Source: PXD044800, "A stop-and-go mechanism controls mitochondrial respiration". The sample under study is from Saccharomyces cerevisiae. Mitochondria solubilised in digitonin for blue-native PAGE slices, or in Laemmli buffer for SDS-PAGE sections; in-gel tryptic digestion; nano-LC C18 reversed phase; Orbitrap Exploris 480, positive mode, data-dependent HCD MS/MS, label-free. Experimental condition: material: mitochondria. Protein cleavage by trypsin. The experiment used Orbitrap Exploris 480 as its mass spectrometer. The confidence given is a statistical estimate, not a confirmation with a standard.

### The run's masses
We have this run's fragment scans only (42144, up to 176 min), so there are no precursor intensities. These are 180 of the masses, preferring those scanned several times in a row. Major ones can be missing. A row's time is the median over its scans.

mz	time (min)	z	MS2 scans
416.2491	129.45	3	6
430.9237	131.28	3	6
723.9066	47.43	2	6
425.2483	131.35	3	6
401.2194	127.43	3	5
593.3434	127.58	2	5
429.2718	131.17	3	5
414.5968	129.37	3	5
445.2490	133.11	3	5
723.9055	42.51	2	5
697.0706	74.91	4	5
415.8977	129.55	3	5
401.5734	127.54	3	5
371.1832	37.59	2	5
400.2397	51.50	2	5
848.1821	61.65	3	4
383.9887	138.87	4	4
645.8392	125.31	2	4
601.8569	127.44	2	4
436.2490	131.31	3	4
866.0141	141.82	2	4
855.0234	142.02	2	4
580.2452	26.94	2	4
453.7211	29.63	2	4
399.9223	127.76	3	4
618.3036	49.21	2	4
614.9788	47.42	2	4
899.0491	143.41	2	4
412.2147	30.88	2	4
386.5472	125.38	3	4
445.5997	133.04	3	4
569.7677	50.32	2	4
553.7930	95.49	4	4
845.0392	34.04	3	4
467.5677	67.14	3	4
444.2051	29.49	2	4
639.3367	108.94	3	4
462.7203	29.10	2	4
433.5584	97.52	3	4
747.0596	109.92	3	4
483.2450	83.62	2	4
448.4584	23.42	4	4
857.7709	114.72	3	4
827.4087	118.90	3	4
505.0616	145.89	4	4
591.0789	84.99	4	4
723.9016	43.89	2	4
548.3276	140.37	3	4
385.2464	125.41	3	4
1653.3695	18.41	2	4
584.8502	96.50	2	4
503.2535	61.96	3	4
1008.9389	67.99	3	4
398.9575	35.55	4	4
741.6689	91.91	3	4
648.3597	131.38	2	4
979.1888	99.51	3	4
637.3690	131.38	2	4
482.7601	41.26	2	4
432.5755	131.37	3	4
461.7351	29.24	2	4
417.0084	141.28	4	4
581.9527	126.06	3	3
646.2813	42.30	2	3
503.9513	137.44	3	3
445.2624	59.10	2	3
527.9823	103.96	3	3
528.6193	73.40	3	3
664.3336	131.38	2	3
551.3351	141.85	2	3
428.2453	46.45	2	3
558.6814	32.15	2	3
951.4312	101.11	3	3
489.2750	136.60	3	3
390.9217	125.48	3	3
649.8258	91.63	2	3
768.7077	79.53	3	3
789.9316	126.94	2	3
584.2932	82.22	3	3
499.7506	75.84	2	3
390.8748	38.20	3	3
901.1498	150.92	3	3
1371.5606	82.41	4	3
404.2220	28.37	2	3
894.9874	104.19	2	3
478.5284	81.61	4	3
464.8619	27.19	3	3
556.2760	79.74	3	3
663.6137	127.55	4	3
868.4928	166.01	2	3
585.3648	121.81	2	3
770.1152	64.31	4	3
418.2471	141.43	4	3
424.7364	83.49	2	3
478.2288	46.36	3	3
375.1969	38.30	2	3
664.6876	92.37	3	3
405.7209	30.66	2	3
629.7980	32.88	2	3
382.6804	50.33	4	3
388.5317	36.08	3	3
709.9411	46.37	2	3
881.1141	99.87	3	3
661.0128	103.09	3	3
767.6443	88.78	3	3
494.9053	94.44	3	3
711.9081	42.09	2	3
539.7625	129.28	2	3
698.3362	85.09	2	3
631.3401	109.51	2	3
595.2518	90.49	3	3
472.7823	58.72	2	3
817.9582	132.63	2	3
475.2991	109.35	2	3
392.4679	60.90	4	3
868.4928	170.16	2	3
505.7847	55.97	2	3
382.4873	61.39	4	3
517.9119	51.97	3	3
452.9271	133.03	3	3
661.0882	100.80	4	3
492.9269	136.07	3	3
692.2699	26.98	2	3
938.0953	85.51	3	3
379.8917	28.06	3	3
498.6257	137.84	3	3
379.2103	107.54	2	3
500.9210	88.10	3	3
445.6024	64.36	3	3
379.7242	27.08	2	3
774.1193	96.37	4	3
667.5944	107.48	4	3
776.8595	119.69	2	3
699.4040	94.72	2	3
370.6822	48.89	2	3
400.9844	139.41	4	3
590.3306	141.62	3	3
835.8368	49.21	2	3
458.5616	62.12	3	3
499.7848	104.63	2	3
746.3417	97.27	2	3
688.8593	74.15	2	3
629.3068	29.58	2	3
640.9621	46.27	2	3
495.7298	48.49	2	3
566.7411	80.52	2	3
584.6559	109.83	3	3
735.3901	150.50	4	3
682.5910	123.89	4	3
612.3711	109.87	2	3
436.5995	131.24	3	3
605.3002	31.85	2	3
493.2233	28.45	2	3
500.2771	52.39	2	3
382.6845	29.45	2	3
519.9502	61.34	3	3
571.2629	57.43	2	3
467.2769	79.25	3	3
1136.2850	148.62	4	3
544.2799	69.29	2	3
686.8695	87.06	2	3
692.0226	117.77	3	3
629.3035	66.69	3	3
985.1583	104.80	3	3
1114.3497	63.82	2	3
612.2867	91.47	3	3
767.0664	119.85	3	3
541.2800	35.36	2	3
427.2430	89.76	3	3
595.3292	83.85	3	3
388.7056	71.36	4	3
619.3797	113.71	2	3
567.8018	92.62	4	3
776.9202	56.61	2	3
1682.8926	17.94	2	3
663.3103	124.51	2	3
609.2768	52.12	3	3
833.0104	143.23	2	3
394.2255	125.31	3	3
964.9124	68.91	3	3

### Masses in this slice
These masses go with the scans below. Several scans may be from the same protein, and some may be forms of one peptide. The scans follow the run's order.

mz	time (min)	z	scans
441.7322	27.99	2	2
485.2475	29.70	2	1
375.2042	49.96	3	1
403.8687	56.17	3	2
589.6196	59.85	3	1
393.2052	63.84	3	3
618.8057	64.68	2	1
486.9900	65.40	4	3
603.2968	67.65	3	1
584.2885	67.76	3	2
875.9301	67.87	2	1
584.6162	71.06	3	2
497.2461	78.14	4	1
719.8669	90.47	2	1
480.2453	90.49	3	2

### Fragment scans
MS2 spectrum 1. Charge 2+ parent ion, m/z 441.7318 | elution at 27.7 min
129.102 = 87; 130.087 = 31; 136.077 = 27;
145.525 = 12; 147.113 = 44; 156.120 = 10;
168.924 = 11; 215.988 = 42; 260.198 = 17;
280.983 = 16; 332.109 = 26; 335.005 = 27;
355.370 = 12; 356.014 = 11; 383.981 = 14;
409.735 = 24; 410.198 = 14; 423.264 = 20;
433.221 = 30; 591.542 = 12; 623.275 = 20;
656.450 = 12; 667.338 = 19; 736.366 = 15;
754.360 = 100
Peptide call: KSDEYLK
Assignment confidence: 0.99
Next best: nothing close
Protein: Cytochrome c oxidase subunit 5A, mitochondrial (COX5A, P00424) (or a close relative)
Peak labels: 129.102 (y1-H2O), 130.087 (y1-NH3), 136.077 (Imm-Y), 147.113 (y1), 260.198 (y2), 332.109 (int. SDE), 423.264 (y3), 433.221 (precursor-NH3^2+), 623.275 (b5), 667.338 (y5), 736.366 (b6), 754.360 (y6)

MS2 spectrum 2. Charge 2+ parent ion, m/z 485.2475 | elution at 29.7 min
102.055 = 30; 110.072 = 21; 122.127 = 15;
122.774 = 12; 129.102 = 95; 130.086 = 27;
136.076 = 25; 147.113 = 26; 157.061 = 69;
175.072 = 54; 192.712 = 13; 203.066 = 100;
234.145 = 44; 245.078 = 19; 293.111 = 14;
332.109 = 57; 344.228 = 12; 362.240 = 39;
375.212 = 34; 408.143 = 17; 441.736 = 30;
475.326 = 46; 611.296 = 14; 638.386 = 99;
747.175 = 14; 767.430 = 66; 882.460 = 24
Peptide call: SDEYLKSK
Assignment confidence: 0.99
Next best: nothing close
Protein: Cytochrome c oxidase subunit 5A, mitochondrial (COX5A, P00424) (or a close relative)
Peak labels: 102.055 (Imm-E), 129.102 (y1-H2O), 130.086 (y1-NH3), 136.076 (Imm-Y), 147.113 (y1), 175.072 (a2), 203.066 (b2), 234.145 (y2), 245.078 (int. DE), 293.111 (int. EY), 332.109 (b3), 344.228 (y3-H2O), 362.240 (y3), 375.212 (y6-H2O^2+), 408.143 (int. DEY), 441.736 (y7^2+), 475.326 (y4), 638.386 (y5), 767.430 (y6), 882.460 (y7)

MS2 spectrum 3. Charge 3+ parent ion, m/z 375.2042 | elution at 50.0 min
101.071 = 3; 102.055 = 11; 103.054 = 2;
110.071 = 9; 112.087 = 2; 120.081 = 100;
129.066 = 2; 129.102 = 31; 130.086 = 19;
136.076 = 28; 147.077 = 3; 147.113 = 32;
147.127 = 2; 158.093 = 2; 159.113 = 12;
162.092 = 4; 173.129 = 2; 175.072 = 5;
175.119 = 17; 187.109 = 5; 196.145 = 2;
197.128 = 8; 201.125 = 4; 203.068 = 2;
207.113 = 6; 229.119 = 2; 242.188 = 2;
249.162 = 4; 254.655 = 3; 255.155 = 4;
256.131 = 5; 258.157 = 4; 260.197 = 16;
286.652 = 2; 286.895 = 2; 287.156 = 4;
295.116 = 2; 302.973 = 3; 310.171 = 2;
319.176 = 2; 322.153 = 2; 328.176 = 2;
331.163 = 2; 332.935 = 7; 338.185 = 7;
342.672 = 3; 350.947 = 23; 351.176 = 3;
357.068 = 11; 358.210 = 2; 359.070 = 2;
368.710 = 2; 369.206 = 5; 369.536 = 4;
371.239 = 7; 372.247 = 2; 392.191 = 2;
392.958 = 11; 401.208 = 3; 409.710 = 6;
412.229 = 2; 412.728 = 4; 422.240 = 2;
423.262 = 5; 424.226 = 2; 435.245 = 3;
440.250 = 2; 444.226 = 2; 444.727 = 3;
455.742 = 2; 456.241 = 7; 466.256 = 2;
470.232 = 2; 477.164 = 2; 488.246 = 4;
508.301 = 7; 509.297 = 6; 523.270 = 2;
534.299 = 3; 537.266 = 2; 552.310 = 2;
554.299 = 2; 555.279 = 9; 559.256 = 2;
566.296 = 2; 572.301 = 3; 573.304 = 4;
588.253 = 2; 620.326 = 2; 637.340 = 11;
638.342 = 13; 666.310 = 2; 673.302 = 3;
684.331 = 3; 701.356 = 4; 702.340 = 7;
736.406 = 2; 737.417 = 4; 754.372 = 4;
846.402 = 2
Relative to scan 1, the neutral mass is about 241.14 Da heavier. Recurring here: that scan's y1, y2, y3 and y6.
Peptide call: QLKSDEYLK
Assignment confidence: 0.99
Next best: nothing close
Protein: Cytochrome c oxidase subunit 5A, mitochondrial (COX5A, P00424) (or a close relative)
Peak labels: 101.071 (a1), 102.055 (Imm-E), 129.102 (y1-H2O), 130.086 (y1-NH3), 136.076 (Imm-Y), 147.113 (y1), 242.188 (y2-H2O), 260.197 (y2), 286.652 (b5^2+), 331.163 (int. KSD), 351.176 (b6^2+), 369.206 (precursor-H2O^3+), 369.536 (precursor-NH3^3+), 423.262 (y3), 440.250 (b4-NH3), 534.299 (y4-H2O), 552.310 (y4), 554.299 (b5-H2O), 555.279 (b5-NH3), 572.301 (b5), 684.331 (b6-NH3), 701.356 (b6), 754.372 (y6), 846.402 (b7-H2O)

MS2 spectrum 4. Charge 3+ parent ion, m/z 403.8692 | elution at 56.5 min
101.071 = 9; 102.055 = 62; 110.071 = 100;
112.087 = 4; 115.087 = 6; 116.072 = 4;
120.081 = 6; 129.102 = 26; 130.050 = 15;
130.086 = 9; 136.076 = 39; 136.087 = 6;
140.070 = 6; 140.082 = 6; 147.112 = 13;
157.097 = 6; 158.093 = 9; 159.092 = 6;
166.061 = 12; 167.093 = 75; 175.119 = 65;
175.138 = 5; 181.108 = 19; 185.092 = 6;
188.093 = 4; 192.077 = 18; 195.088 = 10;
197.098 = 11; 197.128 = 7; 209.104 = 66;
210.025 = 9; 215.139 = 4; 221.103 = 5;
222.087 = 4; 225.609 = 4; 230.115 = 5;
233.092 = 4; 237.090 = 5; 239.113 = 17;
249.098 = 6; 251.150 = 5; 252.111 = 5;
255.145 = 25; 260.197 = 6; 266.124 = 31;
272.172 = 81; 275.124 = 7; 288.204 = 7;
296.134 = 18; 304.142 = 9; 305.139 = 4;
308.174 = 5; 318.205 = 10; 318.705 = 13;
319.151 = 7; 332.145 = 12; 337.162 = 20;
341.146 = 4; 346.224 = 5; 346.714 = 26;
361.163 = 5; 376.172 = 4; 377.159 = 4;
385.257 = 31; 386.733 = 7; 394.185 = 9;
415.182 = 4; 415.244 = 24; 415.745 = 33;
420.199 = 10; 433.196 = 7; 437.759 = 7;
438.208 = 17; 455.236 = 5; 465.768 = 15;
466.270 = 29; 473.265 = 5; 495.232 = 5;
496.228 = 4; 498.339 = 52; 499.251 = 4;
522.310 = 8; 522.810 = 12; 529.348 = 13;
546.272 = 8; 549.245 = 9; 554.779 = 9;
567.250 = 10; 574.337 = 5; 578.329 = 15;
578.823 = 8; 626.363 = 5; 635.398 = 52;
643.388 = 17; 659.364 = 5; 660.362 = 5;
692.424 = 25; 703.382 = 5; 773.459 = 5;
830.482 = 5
Peptide call: TM[Dioxidation]NKEWQLK
Assignment confidence: 0.40
Next best: nothing close
Protein: Cytochrome c oxidase subunit 5A, mitochondrial (COX5A, P00424), if the peptide is right
Peak labels: 101.071 (Imm-Q), 102.055 (Imm-E), 129.102 (y1-H2O), 130.086 (y1-NH3), 147.112 (y1), 159.092 (Imm-W), 237.090 (a2), 260.197 (y2), 473.265 (y7^2+), 546.272 (y8-NH3^2+), 554.779 (y8^2+), 574.337 (y4), 703.382 (y5)

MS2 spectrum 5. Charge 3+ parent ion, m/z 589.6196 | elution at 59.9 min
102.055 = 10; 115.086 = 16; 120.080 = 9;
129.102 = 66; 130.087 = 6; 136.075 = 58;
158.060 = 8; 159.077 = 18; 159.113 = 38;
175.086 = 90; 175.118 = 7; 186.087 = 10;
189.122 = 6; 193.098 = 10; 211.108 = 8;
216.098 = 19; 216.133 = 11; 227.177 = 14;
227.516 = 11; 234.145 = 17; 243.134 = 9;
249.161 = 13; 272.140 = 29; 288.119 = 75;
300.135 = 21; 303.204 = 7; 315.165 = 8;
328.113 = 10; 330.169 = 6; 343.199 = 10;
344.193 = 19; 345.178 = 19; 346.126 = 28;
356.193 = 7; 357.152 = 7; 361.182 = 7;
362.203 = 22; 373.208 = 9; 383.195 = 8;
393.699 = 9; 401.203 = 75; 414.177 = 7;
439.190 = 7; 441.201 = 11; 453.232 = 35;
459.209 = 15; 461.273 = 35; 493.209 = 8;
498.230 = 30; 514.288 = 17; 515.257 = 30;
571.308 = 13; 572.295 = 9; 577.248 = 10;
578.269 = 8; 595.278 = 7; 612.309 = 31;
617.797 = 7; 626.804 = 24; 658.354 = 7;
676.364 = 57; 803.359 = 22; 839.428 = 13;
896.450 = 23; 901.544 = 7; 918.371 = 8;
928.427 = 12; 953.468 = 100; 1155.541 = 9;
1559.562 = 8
Peptide call: SKNANPW[Oxidation]GGYSQVQSK
Assignment confidence: 0.90
Next best: nothing close
Protein: Cytochrome c oxidase subunit 5A, mitochondrial (COX5A, P00424) (or a close relative)
Peak labels: 129.102 (y1-H2O), 130.087 (y1-NH3), 136.075 (Imm-Y), 186.087 (int. NA), 216.098 (int. SQ), 216.133 (b2), 234.145 (y2), 272.140 (int. PW[Oxidation]-CO), 300.135 (int. PW[Oxidation]), 315.165 (int. SQV), 330.169 (y6-NH3^2+), 344.193 (y3-H2O), 345.178 (y3-NH3), 356.193 (int. QVQ), 362.203 (y3), 414.177 (int. NPW[Oxidation]), 461.273 (y4), 498.230 (b5-NH3), 515.257 (b5), 578.269 (y10^2+), 595.278 (b6-NH3), 612.309 (b6), 617.797 (y11-H2O^2+), 626.804 (y11^2+), 658.354 (y6-H2O), 676.364 (y6), 839.428 (y7), 896.450 (y8), 928.427 (b9), 953.468 (y9), 1155.541 (y10)

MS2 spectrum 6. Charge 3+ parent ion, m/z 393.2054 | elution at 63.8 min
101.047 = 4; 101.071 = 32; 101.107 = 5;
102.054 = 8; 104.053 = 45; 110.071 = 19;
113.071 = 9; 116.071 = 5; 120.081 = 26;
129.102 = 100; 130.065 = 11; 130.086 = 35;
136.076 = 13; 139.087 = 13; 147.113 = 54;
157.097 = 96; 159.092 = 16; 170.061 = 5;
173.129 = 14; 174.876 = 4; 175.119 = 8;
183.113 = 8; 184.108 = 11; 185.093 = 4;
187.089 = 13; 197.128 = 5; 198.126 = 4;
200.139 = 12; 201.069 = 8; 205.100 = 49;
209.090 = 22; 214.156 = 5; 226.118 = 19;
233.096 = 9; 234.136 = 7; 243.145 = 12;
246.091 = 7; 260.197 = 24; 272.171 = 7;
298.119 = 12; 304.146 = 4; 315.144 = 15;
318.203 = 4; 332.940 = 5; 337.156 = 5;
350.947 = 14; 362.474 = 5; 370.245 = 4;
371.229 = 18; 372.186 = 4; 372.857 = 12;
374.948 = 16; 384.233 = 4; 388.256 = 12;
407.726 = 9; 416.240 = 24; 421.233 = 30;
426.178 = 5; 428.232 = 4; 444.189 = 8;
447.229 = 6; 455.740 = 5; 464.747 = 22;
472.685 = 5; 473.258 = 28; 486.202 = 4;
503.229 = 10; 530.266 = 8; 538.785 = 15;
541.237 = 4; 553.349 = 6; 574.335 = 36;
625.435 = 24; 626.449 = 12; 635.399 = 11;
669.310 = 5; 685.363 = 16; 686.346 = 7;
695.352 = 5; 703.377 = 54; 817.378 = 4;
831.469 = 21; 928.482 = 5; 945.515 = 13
Peptide call: TMNKEWQLK
Assignment confidence: 0.99
Next best: nothing close
Protein: Cytochrome c oxidase subunit 5A, mitochondrial (COX5A, P00424)
Peak labels: 101.071 (Imm-Q), 101.107 (Imm-K), 102.054 (Imm-E), 104.053 (Imm-M), 129.102 (y1-H2O), 130.086 (y1-NH3), 147.113 (y1), 159.092 (Imm-W), 205.100 (a2), 233.096 (b2), 243.145 (int. NK), 246.091 (int. MN), 260.197 (y2), 315.144 (int. WQ), 370.245 (y3-H2O), 371.229 (y3-NH3), 372.186 (int. NKE), 388.256 (y3), 407.726 (y6-NH3^2+), 416.240 (y6^2+), 426.178 (int. EWQ-H2O), 428.232 (int. WQL), 444.189 (int. EWQ), 464.747 (y7-NH3^2+), 473.258 (y7^2+), 503.229 (int. MNKE), 530.266 (y8-NH3^2+), 538.785 (y8^2+), 574.335 (y4), 685.363 (y5-H2O), 686.346 (y5-NH3), 703.377 (y5), 831.469 (y6), 928.482 (y7-NH3), 945.515 (y7)

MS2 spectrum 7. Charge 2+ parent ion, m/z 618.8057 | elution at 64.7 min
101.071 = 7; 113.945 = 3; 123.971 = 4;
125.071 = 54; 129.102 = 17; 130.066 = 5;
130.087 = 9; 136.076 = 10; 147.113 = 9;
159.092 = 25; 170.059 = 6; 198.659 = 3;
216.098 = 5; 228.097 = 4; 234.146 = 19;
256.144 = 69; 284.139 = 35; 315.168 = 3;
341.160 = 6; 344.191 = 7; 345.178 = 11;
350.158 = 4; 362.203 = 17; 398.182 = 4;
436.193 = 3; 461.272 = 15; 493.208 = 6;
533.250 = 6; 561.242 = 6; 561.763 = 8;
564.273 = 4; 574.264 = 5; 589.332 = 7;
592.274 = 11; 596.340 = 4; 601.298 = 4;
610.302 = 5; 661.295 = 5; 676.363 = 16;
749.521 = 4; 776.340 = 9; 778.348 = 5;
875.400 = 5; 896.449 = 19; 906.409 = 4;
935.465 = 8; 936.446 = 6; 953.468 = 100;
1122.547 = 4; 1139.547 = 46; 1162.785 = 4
Against scan 5, the neutral mass is about 530.24 Da lighter. The peaks in common include that scan's y2, y3, y4, y6, y8 and y9. Moved by the same mass: scan 5's b9 to 398.182 (b4 here).
Peptide call: PWGGYSQVQSK
Assignment confidence: 0.99
Next best: nothing close
Protein: Cytochrome c oxidase subunit 5A, mitochondrial (COX5A, P00424) (or a close relative)
Peak labels: 101.071 (Imm-Q), 129.102 (y1-H2O), 130.087 (y1-NH3), 136.076 (Imm-Y), 147.113 (y1), 159.092 (Imm-W), 216.098 (int. SQ), 234.146 (y2), 256.144 (a2), 284.139 (b2), 315.168 (int. SQV), 341.160 (b3), 344.191 (y3-H2O), 345.178 (y3-NH3), 362.203 (y3), 398.182 (b4), 461.272 (y4), 533.250 (a5), 561.242 (b5), 561.763 (y10-NH3^2+), 589.332 (y5), 676.363 (y6), 776.340 (b7), 875.400 (b8), 896.449 (y8), 935.465 (y9-H2O), 936.446 (y9-NH3), 953.468 (y9), 1139.547 (y10)

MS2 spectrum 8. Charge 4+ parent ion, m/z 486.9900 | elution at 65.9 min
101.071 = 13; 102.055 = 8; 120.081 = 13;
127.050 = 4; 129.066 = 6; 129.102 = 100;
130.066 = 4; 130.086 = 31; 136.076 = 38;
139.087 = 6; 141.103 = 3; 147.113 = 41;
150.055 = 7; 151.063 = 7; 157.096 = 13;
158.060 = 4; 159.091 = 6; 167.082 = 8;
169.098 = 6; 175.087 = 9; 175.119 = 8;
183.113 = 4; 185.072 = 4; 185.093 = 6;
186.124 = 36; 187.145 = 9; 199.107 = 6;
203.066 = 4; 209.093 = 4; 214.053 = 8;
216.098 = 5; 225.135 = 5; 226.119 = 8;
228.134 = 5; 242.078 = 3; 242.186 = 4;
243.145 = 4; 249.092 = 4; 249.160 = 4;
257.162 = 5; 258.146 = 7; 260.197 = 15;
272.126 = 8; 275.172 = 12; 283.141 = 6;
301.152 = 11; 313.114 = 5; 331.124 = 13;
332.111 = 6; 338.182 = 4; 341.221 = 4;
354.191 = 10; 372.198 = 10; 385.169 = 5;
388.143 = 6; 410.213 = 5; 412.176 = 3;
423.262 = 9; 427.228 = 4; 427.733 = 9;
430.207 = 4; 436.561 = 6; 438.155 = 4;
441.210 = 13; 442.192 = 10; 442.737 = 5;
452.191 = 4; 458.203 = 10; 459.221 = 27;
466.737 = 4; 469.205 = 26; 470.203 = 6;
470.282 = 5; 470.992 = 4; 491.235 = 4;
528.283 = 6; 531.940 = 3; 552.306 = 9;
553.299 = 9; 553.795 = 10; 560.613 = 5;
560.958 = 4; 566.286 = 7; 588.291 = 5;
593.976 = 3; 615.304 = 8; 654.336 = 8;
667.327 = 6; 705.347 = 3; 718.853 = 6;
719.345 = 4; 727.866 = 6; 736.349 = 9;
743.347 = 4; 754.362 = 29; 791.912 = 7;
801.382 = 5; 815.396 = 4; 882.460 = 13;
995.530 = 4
Compared with scan 3, this peptide measures about 821.34 Da heavier. Shared peaks include that scan's y1, y2, y3, y4 and y6.
Peptide call: TM[Oxidation]NKEW[Oxidation]QLKSDEYLK
Assignment confidence: 0.70
Next best: nothing close
Protein: Cytochrome c oxidase subunit 5A, mitochondrial (COX5A, P00424), if the peptide is right
Peak labels: 101.071 (Imm-Q), 102.055 (Imm-E), 129.102 (y1-H2O), 130.086 (y1-NH3), 136.076 (Imm-Y), 147.113 (y1), 159.091 (Imm-W), 185.093 (b2-CH4SO), 242.186 (y2-H2O), 249.092 (b2), 260.197 (y2), 332.111 (int. SDE), 423.262 (y3), 470.992 (precursor-CH4SO^4+), 491.235 (b4), 528.283 (y12^3+), 552.306 (y4), 553.299 (y9-H2O^2+), 553.795 (y9-NH3^2+), 566.286 (y13^3+), 615.304 (y14^3+), 654.336 (y10-H2O^2+), 667.327 (y5), 718.853 (y11-H2O^2+), 719.345 (y11-NH3^2+), 727.866 (y11^2+), 736.349 (y6-H2O), 754.362 (y6), 791.912 (y12^2+), 882.460 (y7), 995.530 (y8)

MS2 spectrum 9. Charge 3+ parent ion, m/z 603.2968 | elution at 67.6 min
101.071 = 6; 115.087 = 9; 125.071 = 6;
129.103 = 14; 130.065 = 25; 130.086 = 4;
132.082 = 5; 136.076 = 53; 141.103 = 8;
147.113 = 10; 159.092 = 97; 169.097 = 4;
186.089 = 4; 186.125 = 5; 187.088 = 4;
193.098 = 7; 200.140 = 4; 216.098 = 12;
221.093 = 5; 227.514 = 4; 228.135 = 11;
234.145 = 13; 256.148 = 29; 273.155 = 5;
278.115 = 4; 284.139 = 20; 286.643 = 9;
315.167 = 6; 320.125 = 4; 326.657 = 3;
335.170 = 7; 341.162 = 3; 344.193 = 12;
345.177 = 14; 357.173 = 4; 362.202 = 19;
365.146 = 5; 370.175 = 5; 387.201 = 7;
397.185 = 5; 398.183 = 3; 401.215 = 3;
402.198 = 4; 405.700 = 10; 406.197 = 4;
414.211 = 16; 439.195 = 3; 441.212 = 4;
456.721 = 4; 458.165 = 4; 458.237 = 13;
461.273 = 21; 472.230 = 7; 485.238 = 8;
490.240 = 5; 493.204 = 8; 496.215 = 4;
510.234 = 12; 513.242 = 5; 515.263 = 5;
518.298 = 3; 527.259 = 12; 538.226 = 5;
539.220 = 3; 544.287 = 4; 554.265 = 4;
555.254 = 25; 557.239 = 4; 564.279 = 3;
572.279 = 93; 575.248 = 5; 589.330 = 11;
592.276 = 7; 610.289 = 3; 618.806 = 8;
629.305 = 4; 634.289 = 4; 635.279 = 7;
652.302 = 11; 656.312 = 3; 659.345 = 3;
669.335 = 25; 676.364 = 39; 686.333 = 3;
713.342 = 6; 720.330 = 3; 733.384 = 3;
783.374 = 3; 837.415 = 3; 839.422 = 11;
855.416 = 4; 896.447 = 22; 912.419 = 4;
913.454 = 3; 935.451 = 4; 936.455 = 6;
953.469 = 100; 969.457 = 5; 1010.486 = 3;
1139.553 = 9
Relative to scan 5, this peptide measures about 41.03 Da heavier. Recurring here: that scan's y2, y3, y4, y6, y7, y8 and y9. Moved by the same mass: scan 5's b9 to 969.457.
Peptide call: SK[Carbamidomethyl]NANPWGGYSQVQSK
Assignment confidence: 0.65
Next best: [Carbamidomethyl]-SKNANPWGGYSQVQSK (confidence 0.10)
Protein: Cytochrome c oxidase subunit 5A, mitochondrial (COX5A, P00424) (or a close relative), if the peptide is right
Peak labels (top candidate): 101.071 (Imm-Q), 129.103 (y1-H2O), 130.086 (y1-NH3), 136.076 (Imm-Y), 147.113 (y1), 159.092 (Imm-W), 186.089 (int. NA), 193.098 (int. GY-CO), 200.140 (int. QV-CO), 216.098 (int. SQ), 221.093 (int. GY), 228.135 (int. QV), 234.145 (y2), 273.155 (b2), 278.115 (int. GGY), 284.139 (int. PW), 286.643 (b5^2+), 315.167 (int. SQV), 326.657 (b6-NH3^2+), 335.170 (b6^2+), 341.162 (int. PWG), 344.193 (y3-H2O), 345.177 (y3-NH3), 362.202 (y3), 365.146 (int. GGYS), 370.175 (b3-NH3), 387.201 (b3), 397.185 (int. NANP), 398.183 (int. NPW), 441.212 (b4-NH3), 456.721 (b8^2+), 458.237 (b4), 461.273 (y4), 485.238 (b9^2+), 544.287 (a5), 554.265 (b5-H2O), 555.254 (b5-NH3), 572.279 (b5), 589.330 (y5), 610.289 (b11^2+), 618.806 (y11^2+), 652.302 (b6-NH3), 659.345 (y6-NH3), 669.335 (b6), 676.364 (y6), 837.415 (b7-H2O), 839.422 (y7), 855.416 (b7), 896.447 (y8), 935.451 (y9-H2O), 936.455 (y9-NH3), 953.469 (y9), 969.457 (b9), 1139.553 (y10)

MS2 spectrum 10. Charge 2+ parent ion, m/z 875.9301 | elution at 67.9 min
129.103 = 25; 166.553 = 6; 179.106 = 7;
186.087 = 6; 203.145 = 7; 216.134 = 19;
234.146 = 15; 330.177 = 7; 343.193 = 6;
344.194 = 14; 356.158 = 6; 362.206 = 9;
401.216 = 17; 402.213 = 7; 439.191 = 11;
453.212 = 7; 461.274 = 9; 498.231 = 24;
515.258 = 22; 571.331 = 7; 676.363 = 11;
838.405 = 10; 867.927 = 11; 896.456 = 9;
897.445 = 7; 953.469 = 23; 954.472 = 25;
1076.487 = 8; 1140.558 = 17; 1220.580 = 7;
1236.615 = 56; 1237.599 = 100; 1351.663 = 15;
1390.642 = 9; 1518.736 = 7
Against scan 5, the neutral mass is about 15.99 Da lighter. Shared peaks include that scan's b2, b5, y2, y3, y4, y6, y8 and y9.
Peptide call: SKNANPWGGYSQVQSK
Assignment confidence: 0.99
Next best: nothing close
Protein: Cytochrome c oxidase subunit 5A, mitochondrial (COX5A, P00424) (or a close relative)
Peak labels: 129.103 (y1-H2O), 186.087 (int. NA), 216.134 (b2), 234.146 (y2), 330.177 (b3), 344.194 (y3-H2O), 362.206 (y3), 401.216 (b4), 461.274 (y4), 498.231 (b5-NH3), 515.258 (b5), 571.331 (y5-H2O), 676.363 (y6), 896.456 (y8), 953.469 (y9), 954.472 (y9 isotope), 1236.615 (y11)

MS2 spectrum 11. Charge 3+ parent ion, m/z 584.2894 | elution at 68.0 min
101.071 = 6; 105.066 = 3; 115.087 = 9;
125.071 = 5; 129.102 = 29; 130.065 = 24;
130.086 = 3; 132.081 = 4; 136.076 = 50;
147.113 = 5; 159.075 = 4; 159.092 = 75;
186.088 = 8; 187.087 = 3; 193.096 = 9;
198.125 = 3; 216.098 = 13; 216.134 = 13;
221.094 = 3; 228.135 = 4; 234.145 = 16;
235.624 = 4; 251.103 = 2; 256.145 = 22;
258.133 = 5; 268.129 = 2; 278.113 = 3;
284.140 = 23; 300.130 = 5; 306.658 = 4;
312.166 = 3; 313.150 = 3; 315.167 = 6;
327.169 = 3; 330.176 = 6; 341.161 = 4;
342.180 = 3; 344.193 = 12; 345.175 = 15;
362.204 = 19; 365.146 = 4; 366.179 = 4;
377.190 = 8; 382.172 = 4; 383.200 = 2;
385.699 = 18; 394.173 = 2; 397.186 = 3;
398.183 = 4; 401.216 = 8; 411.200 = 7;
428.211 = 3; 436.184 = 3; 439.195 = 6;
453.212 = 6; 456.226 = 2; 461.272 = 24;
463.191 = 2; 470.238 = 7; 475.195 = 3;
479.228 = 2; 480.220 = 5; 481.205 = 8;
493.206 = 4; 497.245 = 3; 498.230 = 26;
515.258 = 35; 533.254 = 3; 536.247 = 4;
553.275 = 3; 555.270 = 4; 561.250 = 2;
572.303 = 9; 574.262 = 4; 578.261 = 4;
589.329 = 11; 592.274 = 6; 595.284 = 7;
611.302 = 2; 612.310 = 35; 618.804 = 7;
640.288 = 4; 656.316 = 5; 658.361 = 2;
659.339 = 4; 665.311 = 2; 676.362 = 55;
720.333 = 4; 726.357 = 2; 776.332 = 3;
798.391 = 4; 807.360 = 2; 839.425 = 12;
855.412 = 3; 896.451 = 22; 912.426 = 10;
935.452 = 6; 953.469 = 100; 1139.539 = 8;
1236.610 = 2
Same neutral mass as scan 10, in a different charge state and at about the same time. The peaks in common include scan 10's b5, y2, y3, y4, y6, y8, y9 and y11.
Peptide call: SKNANPWGGYSQVQSK
Assignment confidence: 0.99
Next best: nothing close
Protein: Cytochrome c oxidase subunit 5A, mitochondrial (COX5A, P00424) (or a close relative)
Peak labels: 101.071 (Imm-Q), 129.102 (y1-H2O), 130.086 (y1-NH3), 136.076 (Imm-Y), 147.113 (y1), 159.092 (Imm-W), 186.088 (int. NA), 193.096 (int. GY-CO), 198.125 (b2-H2O), 216.098 (int. SQ), 216.134 (b2), 221.094 (int. GY), 228.135 (int. QV), 234.145 (y2), 251.103 (int. YS), 256.145 (int. PW-CO), 258.133 (b5^2+), 278.113 (int. GGY), 284.140 (int. PW), 300.130 (int. NAN), 306.658 (b6^2+), 312.166 (b3-H2O), 313.150 (b3-NH3), 315.167 (int. SQV), 330.176 (b3), 341.161 (int. PWG), 344.193 (y3-H2O), 345.175 (y3-NH3), 362.204 (y3), 365.146 (int. GGYS), 383.200 (b4-H2O), 397.186 (int. NANP), 398.183 (int. NPW), 401.216 (b4), 428.211 (b8^2+), 436.184 (int. GYSQ), 461.272 (y4), 497.245 (b5-H2O), 498.230 (b5-NH3), 515.258 (b5), 561.250 (int. PWGGY), 572.303 (y5-NH3), 589.329 (y5), 595.284 (b6-NH3), 612.310 (b6), 618.804 (y11^2+), 659.339 (y6-NH3), 676.362 (y6), 798.391 (b7), 839.425 (y7), 855.412 (b8), 896.451 (y8), 912.426 (b9), 935.452 (y9-H2O), 953.469 (y9), 1139.539 (y10), 1236.610 (y11)

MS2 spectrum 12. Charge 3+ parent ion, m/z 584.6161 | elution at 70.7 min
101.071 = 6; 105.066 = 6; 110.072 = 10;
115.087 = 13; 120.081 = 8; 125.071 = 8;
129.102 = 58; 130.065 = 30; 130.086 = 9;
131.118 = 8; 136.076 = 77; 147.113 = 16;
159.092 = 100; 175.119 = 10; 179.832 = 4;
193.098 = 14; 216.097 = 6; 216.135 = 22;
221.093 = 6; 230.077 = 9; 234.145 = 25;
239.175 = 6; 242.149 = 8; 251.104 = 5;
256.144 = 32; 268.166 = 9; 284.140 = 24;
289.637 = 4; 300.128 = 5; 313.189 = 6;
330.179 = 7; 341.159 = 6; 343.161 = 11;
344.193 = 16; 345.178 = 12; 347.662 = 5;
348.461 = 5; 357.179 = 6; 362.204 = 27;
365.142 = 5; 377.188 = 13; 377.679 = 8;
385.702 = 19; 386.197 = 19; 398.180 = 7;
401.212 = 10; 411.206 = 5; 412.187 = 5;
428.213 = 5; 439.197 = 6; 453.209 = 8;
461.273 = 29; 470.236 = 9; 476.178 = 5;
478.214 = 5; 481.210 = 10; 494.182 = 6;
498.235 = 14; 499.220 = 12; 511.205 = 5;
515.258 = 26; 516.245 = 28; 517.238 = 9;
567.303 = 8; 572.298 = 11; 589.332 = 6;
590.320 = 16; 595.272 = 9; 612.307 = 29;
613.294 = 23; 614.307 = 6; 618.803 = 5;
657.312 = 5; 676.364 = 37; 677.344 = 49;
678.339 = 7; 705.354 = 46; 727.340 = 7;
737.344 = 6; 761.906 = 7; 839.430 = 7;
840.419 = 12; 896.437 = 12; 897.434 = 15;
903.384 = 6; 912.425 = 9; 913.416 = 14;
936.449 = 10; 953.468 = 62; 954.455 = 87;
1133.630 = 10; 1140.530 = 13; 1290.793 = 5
Compared with scan 11, the neutral mass is about 0.98 Da heavier. Shared peaks include that scan's y3, y4, y5, y6, y7, y8, y9 and y11^2+. Moved by the same mass: scan 11's b5 to 516.245, b6 to 613.294, b9 to 913.416.
Peptide call: SKNAN[Deamidated]PWGGYSQVQSK
Assignment confidence: 0.65
Next best: SKNANPWGGYSQ[Deamidated]VQSK (confidence 0.20)
Protein: Cytochrome c oxidase subunit 5A, mitochondrial (COX5A, P00424) (or a close relative)
Peak labels (top candidate): 101.071 (Imm-Q), 129.102 (y1-H2O), 130.086 (y1-NH3), 136.076 (Imm-Y), 147.113 (y1), 159.092 (Imm-W), 193.098 (int. GY-CO), 216.097 (int. SQ), 216.135 (b2), 221.093 (int. GY), 234.145 (y2), 251.104 (int. YS), 256.144 (int. PW-CO), 284.140 (int. PW), 330.179 (b3), 341.159 (int. PWG), 344.193 (y3-H2O), 345.178 (y3-NH3), 362.204 (y3), 398.180 (int. PWGG), 401.212 (b4), 411.206 (y7-H2O^2+), 461.273 (y4), 498.235 (b5-H2O), 499.220 (b5-NH3), 516.245 (b5), 572.298 (y5-NH3), 589.332 (y5), 613.294 (b6), 618.803 (y11^2+), 676.364 (y6), 839.430 (y7), 896.437 (y8), 913.416 (b9), 936.449 (y9-NH3), 953.468 (y9)

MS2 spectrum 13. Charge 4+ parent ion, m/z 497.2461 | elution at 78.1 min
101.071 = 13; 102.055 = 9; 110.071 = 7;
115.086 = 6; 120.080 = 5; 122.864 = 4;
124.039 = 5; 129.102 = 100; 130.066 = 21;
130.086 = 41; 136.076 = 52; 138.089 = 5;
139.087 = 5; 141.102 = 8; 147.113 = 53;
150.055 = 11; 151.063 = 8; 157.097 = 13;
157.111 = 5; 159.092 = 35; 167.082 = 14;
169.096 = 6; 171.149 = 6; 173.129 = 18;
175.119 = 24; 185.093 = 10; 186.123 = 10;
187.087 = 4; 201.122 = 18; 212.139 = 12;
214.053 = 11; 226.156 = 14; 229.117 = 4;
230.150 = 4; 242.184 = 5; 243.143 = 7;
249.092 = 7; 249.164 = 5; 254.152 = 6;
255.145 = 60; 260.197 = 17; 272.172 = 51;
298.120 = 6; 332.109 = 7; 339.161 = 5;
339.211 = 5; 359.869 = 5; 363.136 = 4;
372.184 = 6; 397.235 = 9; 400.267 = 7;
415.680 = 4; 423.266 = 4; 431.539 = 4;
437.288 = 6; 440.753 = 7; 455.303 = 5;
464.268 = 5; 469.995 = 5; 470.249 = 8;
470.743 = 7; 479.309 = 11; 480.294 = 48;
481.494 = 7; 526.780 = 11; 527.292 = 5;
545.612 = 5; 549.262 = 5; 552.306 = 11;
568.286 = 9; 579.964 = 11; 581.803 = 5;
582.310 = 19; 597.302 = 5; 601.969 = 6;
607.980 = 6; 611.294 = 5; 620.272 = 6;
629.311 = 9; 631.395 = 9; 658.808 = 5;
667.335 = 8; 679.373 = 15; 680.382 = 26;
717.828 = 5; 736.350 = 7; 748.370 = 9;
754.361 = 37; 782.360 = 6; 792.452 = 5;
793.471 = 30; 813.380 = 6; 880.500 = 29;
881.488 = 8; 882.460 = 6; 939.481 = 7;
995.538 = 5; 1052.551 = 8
Compared with scan 3, this peptide measures about 862.36 Da heavier. Shared peaks include that scan's y1, y2, y3, y4 and y6. Shifted by that mass, divided by the ion's charge: that scan's b5^2+ to 717.828 (b11^2+ here), b6^2+ to 782.360 (b12^2+ here).
Peptide call: TM[Oxidation]NKEWQLK[Carbamidomethyl]SDEYLK
Assignment confidence: 0.85
Next best: nothing close
Protein: Cytochrome c oxidase subunit 5A, mitochondrial (COX5A, P00424)
Peak labels: 101.071 (Imm-Q), 102.055 (Imm-E), 129.102 (y1-H2O), 130.086 (y1-NH3), 136.076 (Imm-Y), 147.113 (y1), 159.092 (Imm-W), 185.093 (b2-CH4SO), 242.184 (y2-H2O), 249.092 (b2), 260.197 (y2), 332.109 (int. SDE), 363.136 (b3), 423.266 (y3), 470.249 (y7^2+), 526.780 (y8^2+), 552.306 (y4), 579.964 (y13^3+), 581.803 (y9-H2O^2+), 582.310 (y9-NH3^2+), 620.272 (b5), 667.335 (y5), 717.828 (b11^2+), 736.350 (y6-H2O), 748.370 (y11^2+), 754.361 (y6), 782.360 (b12^2+), 939.481 (y7), 1052.551 (y8)

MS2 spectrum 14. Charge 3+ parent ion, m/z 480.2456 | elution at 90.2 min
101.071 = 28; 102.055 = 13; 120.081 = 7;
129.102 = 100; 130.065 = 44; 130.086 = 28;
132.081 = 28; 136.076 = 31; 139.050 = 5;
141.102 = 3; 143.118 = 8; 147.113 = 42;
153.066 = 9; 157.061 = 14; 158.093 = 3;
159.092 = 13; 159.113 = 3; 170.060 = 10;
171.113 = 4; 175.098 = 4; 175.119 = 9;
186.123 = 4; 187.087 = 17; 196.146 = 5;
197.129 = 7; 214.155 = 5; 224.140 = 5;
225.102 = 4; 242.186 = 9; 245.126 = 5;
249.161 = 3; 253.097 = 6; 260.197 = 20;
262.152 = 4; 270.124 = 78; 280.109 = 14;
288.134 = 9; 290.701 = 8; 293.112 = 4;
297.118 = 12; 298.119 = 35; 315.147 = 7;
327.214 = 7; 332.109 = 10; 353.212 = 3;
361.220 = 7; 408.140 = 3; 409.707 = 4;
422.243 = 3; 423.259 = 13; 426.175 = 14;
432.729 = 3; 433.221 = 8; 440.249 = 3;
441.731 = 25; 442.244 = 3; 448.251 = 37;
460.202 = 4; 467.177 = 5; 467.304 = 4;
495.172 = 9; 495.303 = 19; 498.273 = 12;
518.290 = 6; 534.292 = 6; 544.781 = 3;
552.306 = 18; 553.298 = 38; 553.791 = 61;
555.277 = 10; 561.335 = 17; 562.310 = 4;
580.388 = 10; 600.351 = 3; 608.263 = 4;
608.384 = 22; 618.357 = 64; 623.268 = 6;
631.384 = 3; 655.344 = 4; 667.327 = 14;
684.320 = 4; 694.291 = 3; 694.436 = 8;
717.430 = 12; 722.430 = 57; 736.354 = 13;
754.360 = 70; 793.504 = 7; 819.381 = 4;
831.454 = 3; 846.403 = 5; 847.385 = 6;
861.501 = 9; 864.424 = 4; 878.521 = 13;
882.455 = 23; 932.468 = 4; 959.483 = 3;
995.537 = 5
Against scan 3, the neutral mass is about 315.12 Da heavier. The peaks in common include that scan's y1, y2, y3, y4 and y6.
Peptide call: EWQLKSDEYLK
Assignment confidence: 0.99
Next best: nothing close
Protein: Cytochrome c oxidase subunit 5A, mitochondrial (COX5A, P00424) (or a close relative)
Peak labels: 101.071 (Imm-Q), 102.055 (a1), 129.102 (y1-H2O), 130.086 (y1-NH3), 136.076 (Imm-Y), 147.113 (y1), 159.092 (Imm-W), 242.186 (y2-H2O), 260.197 (y2), 288.134 (a2), 298.119 (b2-H2O), 332.109 (int. SDE), 408.140 (int. DEY), 423.259 (y3), 426.175 (b3-H2O), 432.729 (y7-H2O^2+), 433.221 (y7-NH3^2+), 441.731 (y7^2+), 460.202 (int. KSDE), 495.172 (int. SDEY), 498.273 (y8^2+), 534.292 (y4-H2O), 552.306 (y4), 553.298 (y9-H2O^2+), 553.791 (y9-NH3^2+), 562.310 (y9^2+), 655.344 (y10^2+), 667.327 (y5), 736.354 (y6-H2O), 754.360 (y6), 882.455 (y7), 995.537 (y8)

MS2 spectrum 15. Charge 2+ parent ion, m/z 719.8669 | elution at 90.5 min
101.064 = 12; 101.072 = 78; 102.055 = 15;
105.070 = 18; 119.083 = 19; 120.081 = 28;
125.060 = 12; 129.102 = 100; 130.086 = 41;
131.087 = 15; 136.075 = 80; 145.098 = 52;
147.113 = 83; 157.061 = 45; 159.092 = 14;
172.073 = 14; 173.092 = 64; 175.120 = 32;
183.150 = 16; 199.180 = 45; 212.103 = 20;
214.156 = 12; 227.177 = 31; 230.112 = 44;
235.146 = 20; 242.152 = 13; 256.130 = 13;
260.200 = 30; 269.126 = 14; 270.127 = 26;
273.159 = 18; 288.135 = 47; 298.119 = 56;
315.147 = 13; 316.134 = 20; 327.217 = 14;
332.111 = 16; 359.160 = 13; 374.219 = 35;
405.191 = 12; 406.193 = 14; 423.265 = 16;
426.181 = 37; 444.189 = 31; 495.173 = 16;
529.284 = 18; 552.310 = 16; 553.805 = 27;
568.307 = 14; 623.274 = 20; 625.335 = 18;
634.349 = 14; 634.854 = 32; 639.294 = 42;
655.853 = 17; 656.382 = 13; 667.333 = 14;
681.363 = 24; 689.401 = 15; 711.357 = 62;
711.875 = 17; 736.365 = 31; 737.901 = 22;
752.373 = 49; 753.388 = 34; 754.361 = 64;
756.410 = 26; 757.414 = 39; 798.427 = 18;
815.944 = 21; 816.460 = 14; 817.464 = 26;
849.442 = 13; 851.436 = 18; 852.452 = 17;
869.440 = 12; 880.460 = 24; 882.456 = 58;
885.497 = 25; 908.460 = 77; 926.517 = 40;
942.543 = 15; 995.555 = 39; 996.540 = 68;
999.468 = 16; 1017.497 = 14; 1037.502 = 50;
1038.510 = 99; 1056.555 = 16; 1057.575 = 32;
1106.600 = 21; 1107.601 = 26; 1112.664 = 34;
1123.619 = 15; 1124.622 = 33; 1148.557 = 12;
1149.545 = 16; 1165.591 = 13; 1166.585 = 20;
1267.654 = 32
Same neutral mass as scan 14, at another charge and at about the same time. Shared peaks include that scan's y1, y2, y3, y4, y5, y6, y7 and y8.
Peptide call: EWQLKSDEYLK
Assignment confidence: 0.99
Next best: nothing close
Protein: Cytochrome c oxidase subunit 5A, mitochondrial (COX5A, P00424) (or a close relative)
Peak labels: 101.072 (Imm-Q), 102.055 (a1), 129.102 (y1-H2O), 130.086 (y1-NH3), 136.075 (Imm-Y), 147.113 (y1), 159.092 (Imm-W), 260.200 (y2), 288.135 (a2), 298.119 (b2-H2O), 316.134 (b2), 332.111 (int. SDE), 423.265 (y3), 426.181 (b3-H2O), 444.189 (b3), 552.310 (y4), 553.805 (y9-NH3^2+), 667.333 (y5), 711.357 (precursor-NH3^2+), 736.365 (y6-H2O), 754.361 (y6), 869.440 (b7-H2O), 882.456 (y7), 995.555 (y8), 999.468 (b8-NH3), 1106.600 (y9-NH3), 1107.601 (y9-NH3 isotope), 1123.619 (y9)

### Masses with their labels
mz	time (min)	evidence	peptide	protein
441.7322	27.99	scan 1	KSDEYLK	COX5A (or a close relative)
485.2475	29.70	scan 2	SDEYLKSK	COX5A (or a close relative)
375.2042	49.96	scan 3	QLKSDEYLK	COX5A (or a close relative)
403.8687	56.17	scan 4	TM[Dioxidation]NKEWQLK (only a guess)	COX5A, if the peptide is right
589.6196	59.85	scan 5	SKNANPW[Oxidation]GGYSQVQSK	COX5A (or a close relative)
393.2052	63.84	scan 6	TMNKEWQLK	COX5A
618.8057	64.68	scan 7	PWGGYSQVQSK	COX5A (or a close relative)
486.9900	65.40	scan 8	TM[Oxidation]NKEW[Oxidation]QLKSDEYLK (uncertain)	COX5A, if the peptide is right
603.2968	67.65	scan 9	SK[Carbamidomethyl]NANPWGGYSQVQSK (uncertain)	COX5A (or a close relative), if the peptide is right
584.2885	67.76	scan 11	SKNANPWGGYSQVQSK	COX5A (or a close relative)
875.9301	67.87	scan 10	SKNANPWGGYSQVQSK	COX5A (or a close relative)
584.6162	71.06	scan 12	SKNAN[Deamidated]PWGGYSQVQSK (site uncertain)	COX5A (or a close relative)
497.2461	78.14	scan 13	TM[Oxidation]NKEWQLK[Carbamidomethyl]SDEYLK	COX5A
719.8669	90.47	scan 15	EWQLKSDEYLK	COX5A (or a close relative)
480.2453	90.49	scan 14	EWQLKSDEYLK	COX5A (or a close relative)

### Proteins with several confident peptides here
- Scans 1, 2, 3, 5, 6, 7, 10, 11, 12, 13, 14 and 15: 8 peptides of Cytochrome c oxidase subunit 5A, mitochondrial (COX5A, P00424). These scans cover residues 123-153 of its 153 residues. 6 of the peptides could also come from a close relative. Scans 4, 8 and 9 may belong here too.